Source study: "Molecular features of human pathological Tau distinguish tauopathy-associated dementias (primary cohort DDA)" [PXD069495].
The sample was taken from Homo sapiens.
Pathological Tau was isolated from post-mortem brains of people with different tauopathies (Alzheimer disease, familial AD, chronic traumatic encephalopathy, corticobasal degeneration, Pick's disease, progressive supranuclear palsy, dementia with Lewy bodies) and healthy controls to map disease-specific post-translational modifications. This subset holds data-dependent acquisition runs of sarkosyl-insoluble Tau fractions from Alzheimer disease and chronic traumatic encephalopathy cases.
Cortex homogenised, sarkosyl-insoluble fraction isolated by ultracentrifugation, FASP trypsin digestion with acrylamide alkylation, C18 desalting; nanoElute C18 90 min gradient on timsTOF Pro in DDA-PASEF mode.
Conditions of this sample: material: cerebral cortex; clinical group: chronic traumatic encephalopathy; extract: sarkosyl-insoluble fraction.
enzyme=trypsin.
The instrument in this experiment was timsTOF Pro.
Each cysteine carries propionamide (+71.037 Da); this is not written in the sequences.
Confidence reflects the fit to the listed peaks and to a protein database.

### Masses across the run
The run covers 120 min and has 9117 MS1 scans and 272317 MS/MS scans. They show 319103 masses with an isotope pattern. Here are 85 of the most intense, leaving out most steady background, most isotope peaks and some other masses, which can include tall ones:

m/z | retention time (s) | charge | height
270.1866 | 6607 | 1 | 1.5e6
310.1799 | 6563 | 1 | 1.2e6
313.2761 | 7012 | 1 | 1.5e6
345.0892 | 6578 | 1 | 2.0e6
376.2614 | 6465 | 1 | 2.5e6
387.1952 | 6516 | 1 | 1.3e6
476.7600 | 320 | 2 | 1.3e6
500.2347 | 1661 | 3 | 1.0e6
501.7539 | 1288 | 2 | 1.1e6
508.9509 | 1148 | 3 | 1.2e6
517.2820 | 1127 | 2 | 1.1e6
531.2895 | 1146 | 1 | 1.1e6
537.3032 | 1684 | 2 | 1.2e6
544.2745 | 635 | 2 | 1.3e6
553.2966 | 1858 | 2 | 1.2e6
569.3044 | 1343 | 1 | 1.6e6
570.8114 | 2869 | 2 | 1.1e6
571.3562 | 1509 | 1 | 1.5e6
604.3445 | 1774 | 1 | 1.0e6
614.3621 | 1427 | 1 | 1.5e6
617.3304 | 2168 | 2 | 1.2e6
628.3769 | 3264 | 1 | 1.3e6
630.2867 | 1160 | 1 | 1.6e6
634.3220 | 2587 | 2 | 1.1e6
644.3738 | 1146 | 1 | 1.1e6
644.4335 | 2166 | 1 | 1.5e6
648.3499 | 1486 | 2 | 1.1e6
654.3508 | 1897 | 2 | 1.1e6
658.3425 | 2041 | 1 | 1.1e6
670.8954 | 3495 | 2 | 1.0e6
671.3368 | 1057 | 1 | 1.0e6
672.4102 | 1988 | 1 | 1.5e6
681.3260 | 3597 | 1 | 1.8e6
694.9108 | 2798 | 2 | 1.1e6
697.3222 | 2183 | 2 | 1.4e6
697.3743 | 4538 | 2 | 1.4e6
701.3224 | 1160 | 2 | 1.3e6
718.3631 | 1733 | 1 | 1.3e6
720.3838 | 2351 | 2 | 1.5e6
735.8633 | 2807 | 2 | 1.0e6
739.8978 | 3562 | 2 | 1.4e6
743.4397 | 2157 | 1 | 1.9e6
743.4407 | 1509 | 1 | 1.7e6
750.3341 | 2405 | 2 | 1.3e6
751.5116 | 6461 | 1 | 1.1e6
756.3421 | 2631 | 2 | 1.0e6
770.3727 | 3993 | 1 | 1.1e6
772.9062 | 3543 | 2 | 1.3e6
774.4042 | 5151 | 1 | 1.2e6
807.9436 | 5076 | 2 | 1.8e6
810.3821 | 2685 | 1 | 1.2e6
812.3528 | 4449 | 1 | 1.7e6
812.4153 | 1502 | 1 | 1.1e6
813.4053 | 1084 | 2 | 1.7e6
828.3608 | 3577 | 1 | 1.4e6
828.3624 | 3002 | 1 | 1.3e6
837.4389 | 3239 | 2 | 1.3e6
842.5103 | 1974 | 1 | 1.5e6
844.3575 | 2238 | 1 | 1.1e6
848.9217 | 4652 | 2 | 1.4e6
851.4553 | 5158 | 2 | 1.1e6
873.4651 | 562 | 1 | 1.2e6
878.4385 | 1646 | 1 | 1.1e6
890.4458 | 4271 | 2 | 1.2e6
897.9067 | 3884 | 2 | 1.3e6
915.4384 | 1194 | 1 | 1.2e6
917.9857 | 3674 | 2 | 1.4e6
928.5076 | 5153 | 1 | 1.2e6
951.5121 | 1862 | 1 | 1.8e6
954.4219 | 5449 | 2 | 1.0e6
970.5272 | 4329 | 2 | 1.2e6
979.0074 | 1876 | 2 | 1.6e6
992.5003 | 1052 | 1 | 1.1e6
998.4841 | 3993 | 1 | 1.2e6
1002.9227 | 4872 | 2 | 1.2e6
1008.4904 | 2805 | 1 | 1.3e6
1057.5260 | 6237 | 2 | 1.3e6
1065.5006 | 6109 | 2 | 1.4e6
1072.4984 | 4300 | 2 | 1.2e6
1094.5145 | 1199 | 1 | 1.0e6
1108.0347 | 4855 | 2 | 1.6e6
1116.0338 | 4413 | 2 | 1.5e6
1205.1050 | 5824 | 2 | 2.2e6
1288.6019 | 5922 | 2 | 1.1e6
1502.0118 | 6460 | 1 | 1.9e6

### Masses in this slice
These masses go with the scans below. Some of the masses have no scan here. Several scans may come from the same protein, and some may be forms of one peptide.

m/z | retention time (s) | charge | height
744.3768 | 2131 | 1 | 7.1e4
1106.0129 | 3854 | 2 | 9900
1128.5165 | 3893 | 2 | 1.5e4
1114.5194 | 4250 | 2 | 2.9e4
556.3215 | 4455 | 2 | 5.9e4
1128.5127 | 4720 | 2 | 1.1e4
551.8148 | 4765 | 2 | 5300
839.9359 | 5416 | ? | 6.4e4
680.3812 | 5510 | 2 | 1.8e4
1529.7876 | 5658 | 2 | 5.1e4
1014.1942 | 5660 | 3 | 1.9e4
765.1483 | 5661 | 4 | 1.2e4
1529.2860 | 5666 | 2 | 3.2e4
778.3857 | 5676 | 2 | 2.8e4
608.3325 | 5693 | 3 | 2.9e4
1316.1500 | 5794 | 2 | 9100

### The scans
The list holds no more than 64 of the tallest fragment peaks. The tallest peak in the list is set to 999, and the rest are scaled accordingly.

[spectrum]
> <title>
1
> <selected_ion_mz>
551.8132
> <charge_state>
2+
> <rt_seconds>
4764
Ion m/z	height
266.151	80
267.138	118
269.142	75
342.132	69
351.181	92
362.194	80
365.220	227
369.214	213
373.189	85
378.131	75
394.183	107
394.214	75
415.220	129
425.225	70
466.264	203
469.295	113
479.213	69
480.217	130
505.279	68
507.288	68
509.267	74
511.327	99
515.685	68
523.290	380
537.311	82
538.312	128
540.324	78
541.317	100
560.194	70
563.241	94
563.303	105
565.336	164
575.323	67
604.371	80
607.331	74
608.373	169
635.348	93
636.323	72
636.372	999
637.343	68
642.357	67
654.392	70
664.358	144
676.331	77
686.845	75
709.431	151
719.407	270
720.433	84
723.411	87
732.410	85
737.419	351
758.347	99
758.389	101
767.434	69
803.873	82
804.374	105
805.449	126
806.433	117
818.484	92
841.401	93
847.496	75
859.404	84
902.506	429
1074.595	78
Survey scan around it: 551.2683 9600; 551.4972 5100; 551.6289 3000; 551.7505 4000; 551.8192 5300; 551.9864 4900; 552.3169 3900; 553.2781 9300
Top candidate: TVPPAVTGITF, probable, 90%
Matched peaks:
| m/z | ion |
|---|---|
| 267.138 | y2 |
| 466.264 | b5 |
| 565.336 | b6 |
| 723.411 | b8 |
| 805.449 | y8 |
| 818.484 | b9-H2O |
| 902.506 | y9 |

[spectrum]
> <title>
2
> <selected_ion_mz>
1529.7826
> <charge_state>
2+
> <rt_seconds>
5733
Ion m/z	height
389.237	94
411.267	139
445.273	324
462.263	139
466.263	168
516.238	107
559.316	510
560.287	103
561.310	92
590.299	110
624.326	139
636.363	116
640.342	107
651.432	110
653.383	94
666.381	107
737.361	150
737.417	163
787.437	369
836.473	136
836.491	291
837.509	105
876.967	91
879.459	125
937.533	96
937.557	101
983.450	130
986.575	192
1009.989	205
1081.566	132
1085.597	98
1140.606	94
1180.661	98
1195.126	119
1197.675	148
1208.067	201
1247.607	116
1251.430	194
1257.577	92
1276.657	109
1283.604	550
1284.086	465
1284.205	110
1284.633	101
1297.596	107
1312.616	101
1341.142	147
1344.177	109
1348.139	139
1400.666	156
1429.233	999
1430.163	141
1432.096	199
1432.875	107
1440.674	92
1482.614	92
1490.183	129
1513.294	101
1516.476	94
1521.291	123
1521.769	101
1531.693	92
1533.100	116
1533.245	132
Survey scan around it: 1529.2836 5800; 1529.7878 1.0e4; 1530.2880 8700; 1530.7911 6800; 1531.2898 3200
Top candidate: TVPPAVTGITFLSGGQSEEEASIN[Deamidated]LNAINK, favoured, 70%
Matched peaks:
| m/z | ion |
|---|---|
| 445.273 | y4 |
| 466.263 | b5 |
| 559.316 | y5 |
| 666.381 | b7 |
| 787.437 | y7 |
| 836.491 | b9 |
| 937.533 | b10 |
| 1197.675 | b12 |
| 1247.607 | y24++ |
| 1521.291 | p-NH3++ |

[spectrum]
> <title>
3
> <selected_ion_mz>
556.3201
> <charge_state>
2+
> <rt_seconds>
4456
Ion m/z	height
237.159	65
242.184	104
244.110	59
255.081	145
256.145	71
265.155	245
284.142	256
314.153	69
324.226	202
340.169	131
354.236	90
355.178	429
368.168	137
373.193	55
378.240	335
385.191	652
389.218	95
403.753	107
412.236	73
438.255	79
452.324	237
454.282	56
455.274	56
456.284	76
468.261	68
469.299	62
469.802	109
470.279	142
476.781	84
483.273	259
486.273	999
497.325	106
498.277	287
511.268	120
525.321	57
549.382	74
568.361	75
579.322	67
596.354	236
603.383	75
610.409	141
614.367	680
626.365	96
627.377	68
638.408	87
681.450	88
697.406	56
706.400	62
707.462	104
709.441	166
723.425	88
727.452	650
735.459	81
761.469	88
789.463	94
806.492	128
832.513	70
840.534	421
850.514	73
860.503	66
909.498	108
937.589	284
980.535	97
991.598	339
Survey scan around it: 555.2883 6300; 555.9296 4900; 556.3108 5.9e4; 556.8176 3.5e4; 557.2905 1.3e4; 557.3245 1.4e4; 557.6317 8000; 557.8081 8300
Top candidate: CPLLKPWAL, secure, 99%
Matched peaks:
| m/z | ion |
|---|---|
| 244.110 | a2 |
| 256.145 | int PW-CO |
| 284.142 | int PW |
| 324.226 | int PLL |
| 355.178 | int PWA |
| 385.191 | b3 |
| 389.218 | y3 |
| 412.236 | int KPW |
| 452.324 | int PLLK |
| 468.261 | y4-H2O |
| 469.299 | y8++ |
| 470.279 | a4 |
| 483.273 | int KPWA |
| 486.273 | y4 |
| 498.277 | b4 |
| 525.321 | int LKPW |
| 614.367 | y5 |
| 626.365 | b5 |
| 706.400 | b6-NH3 |
| 723.425 | b6 |
| 727.452 | y6 |
| 735.459 | int PLLKPW |
| 840.534 | y7 |
| 909.498 | b7 |
| 937.589 | y8 |
| 980.535 | b8 |

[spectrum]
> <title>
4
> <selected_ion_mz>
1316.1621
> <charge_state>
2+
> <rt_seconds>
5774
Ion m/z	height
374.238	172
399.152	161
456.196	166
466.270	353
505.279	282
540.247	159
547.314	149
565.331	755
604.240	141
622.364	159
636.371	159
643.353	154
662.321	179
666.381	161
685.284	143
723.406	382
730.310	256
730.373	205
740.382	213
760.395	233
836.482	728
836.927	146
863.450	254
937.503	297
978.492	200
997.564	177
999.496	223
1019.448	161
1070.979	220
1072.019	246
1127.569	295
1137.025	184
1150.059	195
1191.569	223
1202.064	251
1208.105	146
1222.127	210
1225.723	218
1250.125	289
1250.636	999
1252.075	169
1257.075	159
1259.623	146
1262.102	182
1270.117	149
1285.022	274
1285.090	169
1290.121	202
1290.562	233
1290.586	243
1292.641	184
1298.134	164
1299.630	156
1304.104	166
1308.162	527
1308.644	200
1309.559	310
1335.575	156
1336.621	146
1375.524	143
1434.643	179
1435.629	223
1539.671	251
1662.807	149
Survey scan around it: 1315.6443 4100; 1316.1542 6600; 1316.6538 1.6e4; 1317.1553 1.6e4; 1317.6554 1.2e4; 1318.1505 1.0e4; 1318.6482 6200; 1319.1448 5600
Compared with scan 1, this peptide measures about 1528.70 Da heavier. Shared peaks include scan 1's b5, b6 and b8.
Top candidate: TVPPAVTGITFLSGGQSEEEASINLN, favoured, 70%
Matched peaks:
| m/z | ion |
|---|---|
| 466.270 | b5 |
| 547.314 | b6-H2O |
| 565.331 | b6 |
| 666.381 | b7 |
| 723.406 | b8 |
| 760.395 | y7 |
| 836.482 | b9 |
| 1290.586 | y12 |
| 1434.643 | y14 |

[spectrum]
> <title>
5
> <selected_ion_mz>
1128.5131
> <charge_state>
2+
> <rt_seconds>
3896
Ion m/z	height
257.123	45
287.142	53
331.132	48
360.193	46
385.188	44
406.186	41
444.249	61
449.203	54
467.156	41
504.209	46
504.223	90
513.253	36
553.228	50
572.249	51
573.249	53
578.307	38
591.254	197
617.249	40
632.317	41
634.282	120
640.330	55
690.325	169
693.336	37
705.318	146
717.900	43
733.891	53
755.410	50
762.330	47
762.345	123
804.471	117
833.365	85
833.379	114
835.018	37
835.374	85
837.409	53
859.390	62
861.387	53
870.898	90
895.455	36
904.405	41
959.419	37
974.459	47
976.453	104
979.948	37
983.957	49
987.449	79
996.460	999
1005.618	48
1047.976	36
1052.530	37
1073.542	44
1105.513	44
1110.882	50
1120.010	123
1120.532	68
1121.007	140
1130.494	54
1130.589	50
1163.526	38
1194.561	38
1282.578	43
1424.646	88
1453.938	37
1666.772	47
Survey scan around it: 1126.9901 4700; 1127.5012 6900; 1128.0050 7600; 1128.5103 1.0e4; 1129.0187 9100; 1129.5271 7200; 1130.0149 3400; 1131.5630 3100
Top candidate: YTPSGQAGAAASES[Formyl]LFVSNHAY, favoured, 65%; YTPSGQAGAAAS[Formyl]ESLFVSNHAY, outside chance, 20%
Matched peaks for the first candidate:
| m/z | ion |
|---|---|
| 257.123 | int GQA |
| 449.203 | b4 |
| 504.223 | y4 |
| 573.249 | y5-H2O |
| 591.254 | y5 |
| 617.249 | b6-NH3 |
| 634.282 | b6 |
| 690.325 | y6 |
| 705.318 | b7 |
| 762.345 | b8 |
| 833.379 | b9 |
| 904.405 | b10 |
| 987.449 | y20-H2O++ |
| 996.460 | y20++ |
| 1120.010 | p-NH3++ |
| 1194.561 | y10 |

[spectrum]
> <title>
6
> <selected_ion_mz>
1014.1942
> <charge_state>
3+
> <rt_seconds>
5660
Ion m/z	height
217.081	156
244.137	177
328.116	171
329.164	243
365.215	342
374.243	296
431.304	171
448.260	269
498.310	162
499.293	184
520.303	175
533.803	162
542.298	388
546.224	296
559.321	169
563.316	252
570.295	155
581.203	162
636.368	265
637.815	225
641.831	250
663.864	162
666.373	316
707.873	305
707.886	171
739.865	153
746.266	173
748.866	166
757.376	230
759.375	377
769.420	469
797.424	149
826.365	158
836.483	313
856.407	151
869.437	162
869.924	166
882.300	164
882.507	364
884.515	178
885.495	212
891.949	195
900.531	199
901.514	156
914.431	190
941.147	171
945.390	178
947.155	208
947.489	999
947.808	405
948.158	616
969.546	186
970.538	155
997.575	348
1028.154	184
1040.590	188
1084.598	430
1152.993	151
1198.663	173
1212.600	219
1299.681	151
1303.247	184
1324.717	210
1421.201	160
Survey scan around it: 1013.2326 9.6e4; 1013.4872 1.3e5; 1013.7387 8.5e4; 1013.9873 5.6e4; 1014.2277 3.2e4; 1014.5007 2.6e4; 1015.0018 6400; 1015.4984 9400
Top candidate: no confident match

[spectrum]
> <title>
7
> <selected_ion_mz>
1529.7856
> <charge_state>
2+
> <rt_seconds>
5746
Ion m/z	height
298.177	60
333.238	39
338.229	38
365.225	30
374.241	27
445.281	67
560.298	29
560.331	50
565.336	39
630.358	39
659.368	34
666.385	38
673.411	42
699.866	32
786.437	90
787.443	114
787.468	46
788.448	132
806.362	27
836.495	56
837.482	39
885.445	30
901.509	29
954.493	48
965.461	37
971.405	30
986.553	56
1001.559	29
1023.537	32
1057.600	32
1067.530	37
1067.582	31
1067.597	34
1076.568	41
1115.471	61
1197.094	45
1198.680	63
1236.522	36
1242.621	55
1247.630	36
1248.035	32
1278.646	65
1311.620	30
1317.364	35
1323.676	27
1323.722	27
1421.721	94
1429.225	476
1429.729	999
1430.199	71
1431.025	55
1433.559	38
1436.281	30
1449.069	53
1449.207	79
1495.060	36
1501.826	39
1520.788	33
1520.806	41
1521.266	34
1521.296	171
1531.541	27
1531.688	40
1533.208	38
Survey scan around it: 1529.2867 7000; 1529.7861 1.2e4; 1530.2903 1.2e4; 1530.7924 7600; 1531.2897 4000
Top candidate: no peptide assigned

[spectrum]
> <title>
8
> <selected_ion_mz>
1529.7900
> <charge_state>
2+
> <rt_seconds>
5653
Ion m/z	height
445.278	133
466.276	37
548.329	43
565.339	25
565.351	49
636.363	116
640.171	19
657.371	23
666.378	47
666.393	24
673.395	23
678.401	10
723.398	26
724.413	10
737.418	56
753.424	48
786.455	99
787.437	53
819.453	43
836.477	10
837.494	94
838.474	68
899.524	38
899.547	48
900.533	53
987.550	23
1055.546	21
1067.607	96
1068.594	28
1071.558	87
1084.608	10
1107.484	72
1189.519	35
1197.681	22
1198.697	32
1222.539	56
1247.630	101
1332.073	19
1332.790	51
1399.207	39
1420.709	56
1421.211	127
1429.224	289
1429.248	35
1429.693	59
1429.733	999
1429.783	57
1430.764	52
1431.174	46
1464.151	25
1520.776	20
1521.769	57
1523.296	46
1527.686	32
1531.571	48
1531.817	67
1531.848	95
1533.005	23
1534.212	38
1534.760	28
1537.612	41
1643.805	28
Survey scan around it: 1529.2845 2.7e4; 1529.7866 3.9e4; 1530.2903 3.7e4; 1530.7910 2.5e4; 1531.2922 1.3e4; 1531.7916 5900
Top candidate: TVPPAVTGITFLSGGQSEEEASINLN[Deamidated]AINK, favoured, 80%
Matched peaks:
| m/z | ion |
|---|---|
| 445.278 | y4 |
| 565.339 | b6 |
| 666.378 | b7 |
| 673.395 | y6 |
| 723.398 | b8 |
| 787.437 | y7 |
| 836.477 | b9 |
| 900.533 | y8 |
| 987.550 | y9 |
| 1084.608 | b11 |
| 1197.681 | b12 |
| 1247.630 | y24++ |
| 1420.709 | y28-H2O++ |
| 1421.211 | y28-NH3++ |
| 1429.733 | y28++ |
| 1520.776 | p-H2O++ |
| 1643.805 | y15-NH3 |

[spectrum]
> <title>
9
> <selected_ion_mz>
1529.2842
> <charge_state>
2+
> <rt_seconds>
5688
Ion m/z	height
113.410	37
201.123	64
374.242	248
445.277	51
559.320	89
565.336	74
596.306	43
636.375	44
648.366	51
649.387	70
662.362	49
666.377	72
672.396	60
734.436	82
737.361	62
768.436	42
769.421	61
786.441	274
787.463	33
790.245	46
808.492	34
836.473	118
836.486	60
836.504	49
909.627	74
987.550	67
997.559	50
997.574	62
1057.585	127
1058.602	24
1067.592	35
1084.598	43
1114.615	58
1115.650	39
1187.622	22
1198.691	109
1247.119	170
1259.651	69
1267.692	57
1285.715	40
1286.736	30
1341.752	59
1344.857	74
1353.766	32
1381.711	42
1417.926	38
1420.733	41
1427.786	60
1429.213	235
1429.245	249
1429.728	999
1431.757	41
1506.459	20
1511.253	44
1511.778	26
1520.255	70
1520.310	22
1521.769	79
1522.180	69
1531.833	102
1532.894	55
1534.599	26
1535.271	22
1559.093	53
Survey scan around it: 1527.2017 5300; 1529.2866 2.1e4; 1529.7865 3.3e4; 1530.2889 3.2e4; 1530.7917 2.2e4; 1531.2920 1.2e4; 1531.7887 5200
Top candidate: TVPPAVTGITFLSGGQSEEEASINLNAINK, probable, 90%
Matched peaks:
| m/z | ion |
|---|---|
| 201.123 | b2 |
| 374.242 | y3 |
| 445.277 | y4 |
| 559.320 | y5 |
| 565.336 | b6 |
| 648.366 | b7-H2O |
| 666.377 | b7 |
| 672.396 | y6 |
| 769.421 | y7-NH3 |
| 786.441 | y7 |
| 808.492 | a9 |
| 836.486 | b9 |
| 1057.585 | y10 |
| 1084.598 | b11 |
| 1247.119 | y24++ |
| 1341.752 | b14 |
| 1420.733 | y28-NH3++ |
| 1429.245 | y28++ |
| 1520.310 | p-H2O++ |

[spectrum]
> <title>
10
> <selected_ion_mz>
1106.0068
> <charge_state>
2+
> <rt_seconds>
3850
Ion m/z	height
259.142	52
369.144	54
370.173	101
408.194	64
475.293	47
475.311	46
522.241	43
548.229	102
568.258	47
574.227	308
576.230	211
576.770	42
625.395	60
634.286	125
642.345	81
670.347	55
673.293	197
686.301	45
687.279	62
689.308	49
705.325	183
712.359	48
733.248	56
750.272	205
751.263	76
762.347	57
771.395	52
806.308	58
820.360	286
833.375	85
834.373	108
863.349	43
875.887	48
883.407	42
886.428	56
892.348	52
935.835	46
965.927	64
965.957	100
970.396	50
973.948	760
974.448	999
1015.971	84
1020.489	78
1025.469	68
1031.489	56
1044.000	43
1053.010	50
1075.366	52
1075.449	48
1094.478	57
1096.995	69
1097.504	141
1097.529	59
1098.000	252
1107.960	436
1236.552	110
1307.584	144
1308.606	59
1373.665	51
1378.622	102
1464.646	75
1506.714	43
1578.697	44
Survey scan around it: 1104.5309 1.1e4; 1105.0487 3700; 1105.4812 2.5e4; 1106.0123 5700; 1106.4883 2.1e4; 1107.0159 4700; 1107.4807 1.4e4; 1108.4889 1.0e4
Top candidate: YTPSGQAGAAASESLFVSN[Ammonia-loss]HAY, favoured, 70%
Matched peaks:
| m/z | ion |
|---|---|
| 370.173 | int PSGQ |
| 574.227 | y5 |
| 634.286 | b6 |
| 673.293 | y6 |
| 705.325 | b7 |
| 762.347 | b8 |
| 820.360 | y7 |
| 833.375 | b9 |
| 973.948 | y20++ |
| 974.448 | y20++ M+1 |
| 1015.971 | y21-NH3++ |
| 1020.489 | y9 |
| 1096.995 | p-H2O++ |
| 1097.504 | p-NH3++ |
| 1098.000 | p-NH3++ M+1 |
| 1236.552 | y11 |
| 1307.584 | y12 |
| 1378.622 | y13 |
| 1506.714 | y15 |

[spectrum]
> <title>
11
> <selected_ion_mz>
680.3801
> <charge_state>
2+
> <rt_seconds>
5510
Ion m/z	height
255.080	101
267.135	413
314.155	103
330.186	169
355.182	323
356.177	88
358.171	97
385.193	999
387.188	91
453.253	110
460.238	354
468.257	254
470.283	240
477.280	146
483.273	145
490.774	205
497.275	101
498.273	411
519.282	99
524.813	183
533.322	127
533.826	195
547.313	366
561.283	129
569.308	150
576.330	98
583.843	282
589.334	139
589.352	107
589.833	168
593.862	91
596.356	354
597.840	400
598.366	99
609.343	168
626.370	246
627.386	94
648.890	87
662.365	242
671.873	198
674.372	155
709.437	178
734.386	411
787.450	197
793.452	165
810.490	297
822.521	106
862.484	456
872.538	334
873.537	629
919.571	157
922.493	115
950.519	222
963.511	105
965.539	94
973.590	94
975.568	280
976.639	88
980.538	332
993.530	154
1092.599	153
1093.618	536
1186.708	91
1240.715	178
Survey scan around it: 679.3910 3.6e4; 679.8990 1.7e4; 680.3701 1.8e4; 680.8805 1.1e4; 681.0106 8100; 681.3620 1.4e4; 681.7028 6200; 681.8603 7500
Against scan 3, this peptide measures about 248.12 Da heavier. The peaks in common include scan 3's b3, b4, b5 and b8. Shifted by that mass: scan 3's y4 to 734.386 (y6 here), y5 to 862.484 (y7 here), y6 to 975.568 (y8 here).
Top candidate: CPLLKPWALTF, secure, 99%
Matched peaks:
| m/z | ion |
|---|---|
| 267.135 | y2 |
| 385.193 | b3 |
| 468.257 | int PWAL |
| 470.283 | a4 |
| 483.273 | int KPWA |
| 490.774 | b8++ |
| 498.273 | b4 |
| 547.313 | b9++ |
| 569.308 | int PWALT |
| 589.334 | b10-NH3++ |
| 589.833 | b10-NH3++ M+1 |
| 597.840 | b10++ |
| 609.343 | b5-NH3 |
| 626.370 | b5 |
| 671.873 | p-NH3++ |
| 734.386 | y6 |
| 862.484 | y7 |
| 963.511 | b8-NH3 |
| 975.568 | y8 |
| 980.538 | b8 |
| 1093.618 | b9 |

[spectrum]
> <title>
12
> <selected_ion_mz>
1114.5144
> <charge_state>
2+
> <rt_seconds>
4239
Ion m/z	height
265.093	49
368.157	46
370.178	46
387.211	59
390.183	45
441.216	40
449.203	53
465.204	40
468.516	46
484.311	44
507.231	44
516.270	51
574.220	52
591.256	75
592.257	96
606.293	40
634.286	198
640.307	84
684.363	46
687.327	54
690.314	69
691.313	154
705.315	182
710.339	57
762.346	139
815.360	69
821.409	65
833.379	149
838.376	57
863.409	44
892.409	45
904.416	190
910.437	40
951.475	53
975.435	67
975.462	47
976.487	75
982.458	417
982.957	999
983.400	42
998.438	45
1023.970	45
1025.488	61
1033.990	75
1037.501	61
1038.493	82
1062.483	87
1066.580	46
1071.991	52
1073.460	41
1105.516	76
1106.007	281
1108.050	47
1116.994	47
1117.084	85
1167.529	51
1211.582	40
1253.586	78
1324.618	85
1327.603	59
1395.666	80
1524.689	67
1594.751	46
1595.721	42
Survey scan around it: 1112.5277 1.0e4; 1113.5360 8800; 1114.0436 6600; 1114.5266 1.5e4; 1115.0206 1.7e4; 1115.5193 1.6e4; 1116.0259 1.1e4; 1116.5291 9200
Top candidate: YTPSGQAGAAASESLFVSNHAY, secure, 99%
Matched peaks:
| m/z | ion |
|---|---|
| 390.183 | y3 |
| 449.203 | b4 |
| 574.220 | y5-NH3 |
| 591.256 | y5 |
| 606.293 | a6 |
| 634.286 | b6 |
| 690.314 | y6 |
| 705.315 | b7 |
| 762.346 | b8 |
| 815.360 | b9-H2O |
| 833.379 | b9 |
| 904.416 | b10 |
| 975.462 | b11 |
| 982.458 | y20++ |
| 1023.970 | b21++ |
| 1037.501 | y9 |
| 1062.483 | b12 |
| 1105.516 | p-H2O++ |
| 1106.007 | p-NH3++ |
| 1253.586 | y11 |
| 1324.618 | y12 |
| 1395.666 | y13 |
| 1594.751 | y16 |

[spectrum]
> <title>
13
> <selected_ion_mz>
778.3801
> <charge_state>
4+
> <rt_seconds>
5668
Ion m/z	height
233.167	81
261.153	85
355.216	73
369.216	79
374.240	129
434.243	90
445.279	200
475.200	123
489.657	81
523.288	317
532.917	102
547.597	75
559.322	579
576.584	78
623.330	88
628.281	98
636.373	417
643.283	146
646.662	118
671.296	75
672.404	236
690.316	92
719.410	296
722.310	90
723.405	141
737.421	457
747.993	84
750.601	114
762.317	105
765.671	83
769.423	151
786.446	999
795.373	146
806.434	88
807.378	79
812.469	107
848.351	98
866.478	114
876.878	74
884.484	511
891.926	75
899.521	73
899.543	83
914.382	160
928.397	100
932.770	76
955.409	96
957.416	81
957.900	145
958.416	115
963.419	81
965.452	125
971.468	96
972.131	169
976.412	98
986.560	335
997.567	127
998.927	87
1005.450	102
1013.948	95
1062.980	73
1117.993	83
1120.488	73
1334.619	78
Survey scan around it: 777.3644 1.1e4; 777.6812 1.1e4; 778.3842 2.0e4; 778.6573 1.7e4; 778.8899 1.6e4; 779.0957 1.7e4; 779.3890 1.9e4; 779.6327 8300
Top candidate: TVPPAVTGITFLSGGQSEEEASINLNAINK with an iron(III) ion in place of three protons (+52.911 Da) (unlocalised), uncertain, 40%
Matched peaks:
| m/z | ion |
|---|---|
| 261.153 | y2 |
| 369.216 | int PAVT |
| 374.240 | y3 |
| 445.279 | y4 |
| 523.288 | int PPAVTG |
| 559.322 | y5 |
| 672.404 | y6 |
| 723.405 | b8 |
| 769.423 | y7-NH3 |
| 786.446 | y7 |
| 848.351 | y15-NH3++ |
| 876.878 | y16-NH3++ |
| 899.521 | y8 |
| 957.416 | y18++ |
| 986.560 | y9 |
| 1005.450 | y19-NH3++ |
| 1013.948 | y19++ |

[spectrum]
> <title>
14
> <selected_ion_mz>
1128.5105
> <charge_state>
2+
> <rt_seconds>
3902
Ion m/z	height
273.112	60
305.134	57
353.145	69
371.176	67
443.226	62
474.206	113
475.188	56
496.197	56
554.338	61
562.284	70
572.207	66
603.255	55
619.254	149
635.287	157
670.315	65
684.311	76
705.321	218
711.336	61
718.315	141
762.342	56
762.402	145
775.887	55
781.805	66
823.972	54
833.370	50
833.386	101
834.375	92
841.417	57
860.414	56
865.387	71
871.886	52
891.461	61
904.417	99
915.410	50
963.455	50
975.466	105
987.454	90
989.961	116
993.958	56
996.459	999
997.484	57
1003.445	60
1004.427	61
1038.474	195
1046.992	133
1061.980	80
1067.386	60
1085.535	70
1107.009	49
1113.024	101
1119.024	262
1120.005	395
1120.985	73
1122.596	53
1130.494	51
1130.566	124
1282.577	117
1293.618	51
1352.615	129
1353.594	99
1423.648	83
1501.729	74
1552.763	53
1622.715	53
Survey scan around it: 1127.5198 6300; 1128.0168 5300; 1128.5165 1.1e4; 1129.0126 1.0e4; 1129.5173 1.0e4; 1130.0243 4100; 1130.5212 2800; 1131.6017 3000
Relative to scan 12, this peptide measures about 27.99 Da heavier. Recurring here: that scan's b7, b8, b9, b10 and b11. Moved by the same mass, divided by the ion's charge: that scan's y5 to 619.254, y6 to 718.315, y12 to 1352.615, y13 to 1423.648, y20++ to 996.459.
Top candidate: YTPSGQAGAAASESLFVS[Formyl]NHAY, probable, 85%
Matched peaks:
| m/z | ion |
|---|---|
| 619.254 | y5 |
| 705.321 | b7 |
| 718.315 | y6 |
| 762.342 | b8 |
| 833.386 | b9 |
| 865.387 | y7 |
| 904.417 | b10 |
| 975.466 | b11 |
| 987.454 | y20-H2O++ |
| 993.958 | b20-NH3++ |
| 996.459 | y20++ |
| 1038.474 | y21-NH3++ |
| 1046.992 | y21++ |
| 1120.005 | p-NH3++ |
| 1352.615 | y12 |
| 1423.648 | y13 |

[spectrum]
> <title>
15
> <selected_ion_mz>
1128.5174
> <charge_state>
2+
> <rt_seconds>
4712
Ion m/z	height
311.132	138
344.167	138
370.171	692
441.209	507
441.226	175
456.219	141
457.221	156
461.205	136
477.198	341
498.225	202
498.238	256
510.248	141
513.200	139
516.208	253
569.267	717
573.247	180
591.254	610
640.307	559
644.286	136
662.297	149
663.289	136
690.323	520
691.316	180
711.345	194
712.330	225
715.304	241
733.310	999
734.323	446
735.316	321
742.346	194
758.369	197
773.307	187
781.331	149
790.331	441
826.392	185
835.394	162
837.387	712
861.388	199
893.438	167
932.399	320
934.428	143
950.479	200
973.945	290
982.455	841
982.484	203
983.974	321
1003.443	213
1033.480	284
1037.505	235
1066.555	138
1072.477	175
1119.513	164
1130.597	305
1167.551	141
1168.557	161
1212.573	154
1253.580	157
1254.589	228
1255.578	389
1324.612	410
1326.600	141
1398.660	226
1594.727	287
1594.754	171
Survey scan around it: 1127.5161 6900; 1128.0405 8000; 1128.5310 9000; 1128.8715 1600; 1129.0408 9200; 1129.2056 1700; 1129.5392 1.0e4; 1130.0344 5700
Compared with scan 12, the neutral mass is about 28.01 Da heavier. Shared peaks include scan 12's y5, y6, y9, y11, y12, y16 and y20++. Moved by the same mass: scan 12's b4 to 477.198, b7 to 733.310, b9 to 861.388.
Top candidate: [Formyl]-YTPSGQAGAAASESLFVSNHAY, probable, 85%
Matched peaks:
| m/z | ion |
|---|---|
| 370.171 | int PSGQ |
| 441.209 | int PSGQA |
| 477.198 | b4 |
| 516.208 | b5-H2O |
| 573.247 | y5-H2O |
| 591.254 | y5 |
| 690.323 | y6 |
| 715.304 | b7-H2O |
| 733.310 | b7 |
| 773.307 | b8-NH3 |
| 790.331 | b8 |
| 837.387 | y7 |
| 861.388 | b9 |
| 932.399 | b10 |
| 950.479 | y8 |
| 973.945 | y20-NH3++ |
| 982.455 | y20++ |
| 1003.443 | b11 |
| 1037.505 | y9 |
| 1072.477 | b12-H2O |
| 1119.513 | p-H2O++ |
| 1253.580 | y11 |
| 1254.589 | y11 M+1 |
| 1324.612 | y12 |
| 1594.754 | y16 |

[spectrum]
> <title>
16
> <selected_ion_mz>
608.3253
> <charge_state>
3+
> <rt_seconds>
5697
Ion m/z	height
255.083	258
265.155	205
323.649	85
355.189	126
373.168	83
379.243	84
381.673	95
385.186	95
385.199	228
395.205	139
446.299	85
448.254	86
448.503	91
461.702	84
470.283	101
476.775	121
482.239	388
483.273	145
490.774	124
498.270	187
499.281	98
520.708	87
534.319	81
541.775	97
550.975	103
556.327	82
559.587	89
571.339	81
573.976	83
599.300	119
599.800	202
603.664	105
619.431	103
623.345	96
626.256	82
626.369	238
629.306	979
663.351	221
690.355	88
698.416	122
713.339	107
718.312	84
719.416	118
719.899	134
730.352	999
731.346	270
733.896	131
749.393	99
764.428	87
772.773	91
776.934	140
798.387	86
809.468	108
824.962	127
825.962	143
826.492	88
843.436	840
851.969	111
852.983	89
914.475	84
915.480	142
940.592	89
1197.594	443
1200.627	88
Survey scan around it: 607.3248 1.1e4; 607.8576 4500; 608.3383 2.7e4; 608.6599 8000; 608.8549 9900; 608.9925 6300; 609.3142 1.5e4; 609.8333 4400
Relative to scan 11, this peptide measures about 463.21 Da heavier. The peaks in common include that scan's b3, b4, b5 and b8++. Moved by the same mass: that scan's y2 to 730.352 (y6 here), y6 to 1197.594 (y10 here).
Top candidate: CPLLKPWALTFSYGR, secure, 99%
Matched peaks:
| m/z | ion |
|---|---|
| 385.186 | b3 |
| 395.205 | y3 |
| 470.283 | a4 |
| 482.239 | y4 |
| 483.273 | int KPWA |
| 490.774 | b8++ |
| 498.270 | b4 |
| 541.775 | y9-H2O++ |
| 599.300 | y10++ |
| 626.369 | b5 |
| 629.306 | y5 |
| 663.351 | y11++ |
| 713.339 | y6-NH3 |
| 719.899 | y12++ |
| 730.352 | y6 |
| 824.962 | y14++ |
| 843.436 | y7 |
| 914.475 | y8 |
| 1197.594 | y10 |

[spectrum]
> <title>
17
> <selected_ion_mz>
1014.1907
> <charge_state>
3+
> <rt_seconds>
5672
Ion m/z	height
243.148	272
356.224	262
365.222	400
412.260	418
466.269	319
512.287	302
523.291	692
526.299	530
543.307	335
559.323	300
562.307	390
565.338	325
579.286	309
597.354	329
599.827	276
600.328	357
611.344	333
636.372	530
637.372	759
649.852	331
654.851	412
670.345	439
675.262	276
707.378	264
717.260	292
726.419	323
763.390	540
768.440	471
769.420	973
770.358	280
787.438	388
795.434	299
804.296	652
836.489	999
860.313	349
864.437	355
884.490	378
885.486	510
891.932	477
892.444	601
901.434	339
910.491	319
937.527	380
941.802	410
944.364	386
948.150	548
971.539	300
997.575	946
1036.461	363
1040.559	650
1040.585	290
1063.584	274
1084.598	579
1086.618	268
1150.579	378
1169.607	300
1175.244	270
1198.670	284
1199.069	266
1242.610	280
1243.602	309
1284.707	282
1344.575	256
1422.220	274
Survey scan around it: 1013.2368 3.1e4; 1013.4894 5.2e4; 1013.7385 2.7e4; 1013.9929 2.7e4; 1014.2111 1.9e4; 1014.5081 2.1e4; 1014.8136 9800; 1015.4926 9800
Top candidate: TVPPAVTGITFLSGGQSEEEASIN[Ammonia-loss]LNAINK, outside chance, 35%
Matched peaks:
| m/z | ion |
|---|---|
| 243.148 | y2-H2O |
| 466.269 | b5 |
| 512.287 | y10-NH3++ |
| 523.291 | int PPAVTG |
| 559.323 | y5 |
| 565.338 | b6 |
| 769.420 | y7 |
| 836.489 | b9 |
| 937.527 | b10 |
| 1040.585 | y10 |
| 1084.598 | b11 |
| 1150.579 | y22-H2O++ |
| 1169.607 | y11 |
| 1284.707 | b13 |

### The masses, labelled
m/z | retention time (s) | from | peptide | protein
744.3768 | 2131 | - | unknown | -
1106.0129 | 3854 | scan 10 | YTPSGQAGAAASESLFVSN[Ammonia-loss]HAY (uncertain) | ALDOA, if the peptide is right
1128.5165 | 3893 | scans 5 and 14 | YTPSGQAGAAASESLFVS[Formyl]NHAY | ALDOA
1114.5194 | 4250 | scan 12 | YTPSGQAGAAASESLFVSNHAY | ALDOA
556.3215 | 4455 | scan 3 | CPLLKPWAL | ALDOA
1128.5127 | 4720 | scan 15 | [Formyl]-YTPSGQAGAAASESLFVSNHAY | ALDOA
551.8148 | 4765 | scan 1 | TVPPAVTGITF | ALDOA
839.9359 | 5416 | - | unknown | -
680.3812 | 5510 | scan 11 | CPLLKPWALTF | ALDOA
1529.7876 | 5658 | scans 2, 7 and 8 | TVPPAVTGITFLSGGQSEEEASINLN[Deamidated]AINK (uncertain) | ALDOA, if the peptide is right
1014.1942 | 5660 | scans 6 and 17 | TVPPAVTGITFLSGGQSEEEASIN[Ammonia-loss]LNAINK (only a guess) | ALDOA, if the peptide is right
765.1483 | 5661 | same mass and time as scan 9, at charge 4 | TVPPAVTGITFLSGGQSEEEASINLNAINK | ALDOA
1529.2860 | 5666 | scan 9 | TVPPAVTGITFLSGGQSEEEASINLNAINK | ALDOA
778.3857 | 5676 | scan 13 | TVPPAVTGITFLSGGQSEEEASINLNAINK plus an iron(III) ion in place of three protons (+52.911 Da), site not determined (only a guess) | ALDOA, if the peptide is right
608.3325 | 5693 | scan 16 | CPLLKPWALTFSYGR | ALDOA
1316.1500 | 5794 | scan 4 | TVPPAVTGITFLSGGQSEEEASINLN (uncertain) | ALDOA, if the peptide is right

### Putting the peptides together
- Scans 1, 3, 5, 9, 11, 12, 14, 15 and 16: 6 peptides of Fructose-bisphosphate aldolase A (ALDOA, P04075). These scans cover residues 260-304 and 343-364 of its 364 residues. Scans 2, 4, 8, 10, 13 and 17 may belong here too.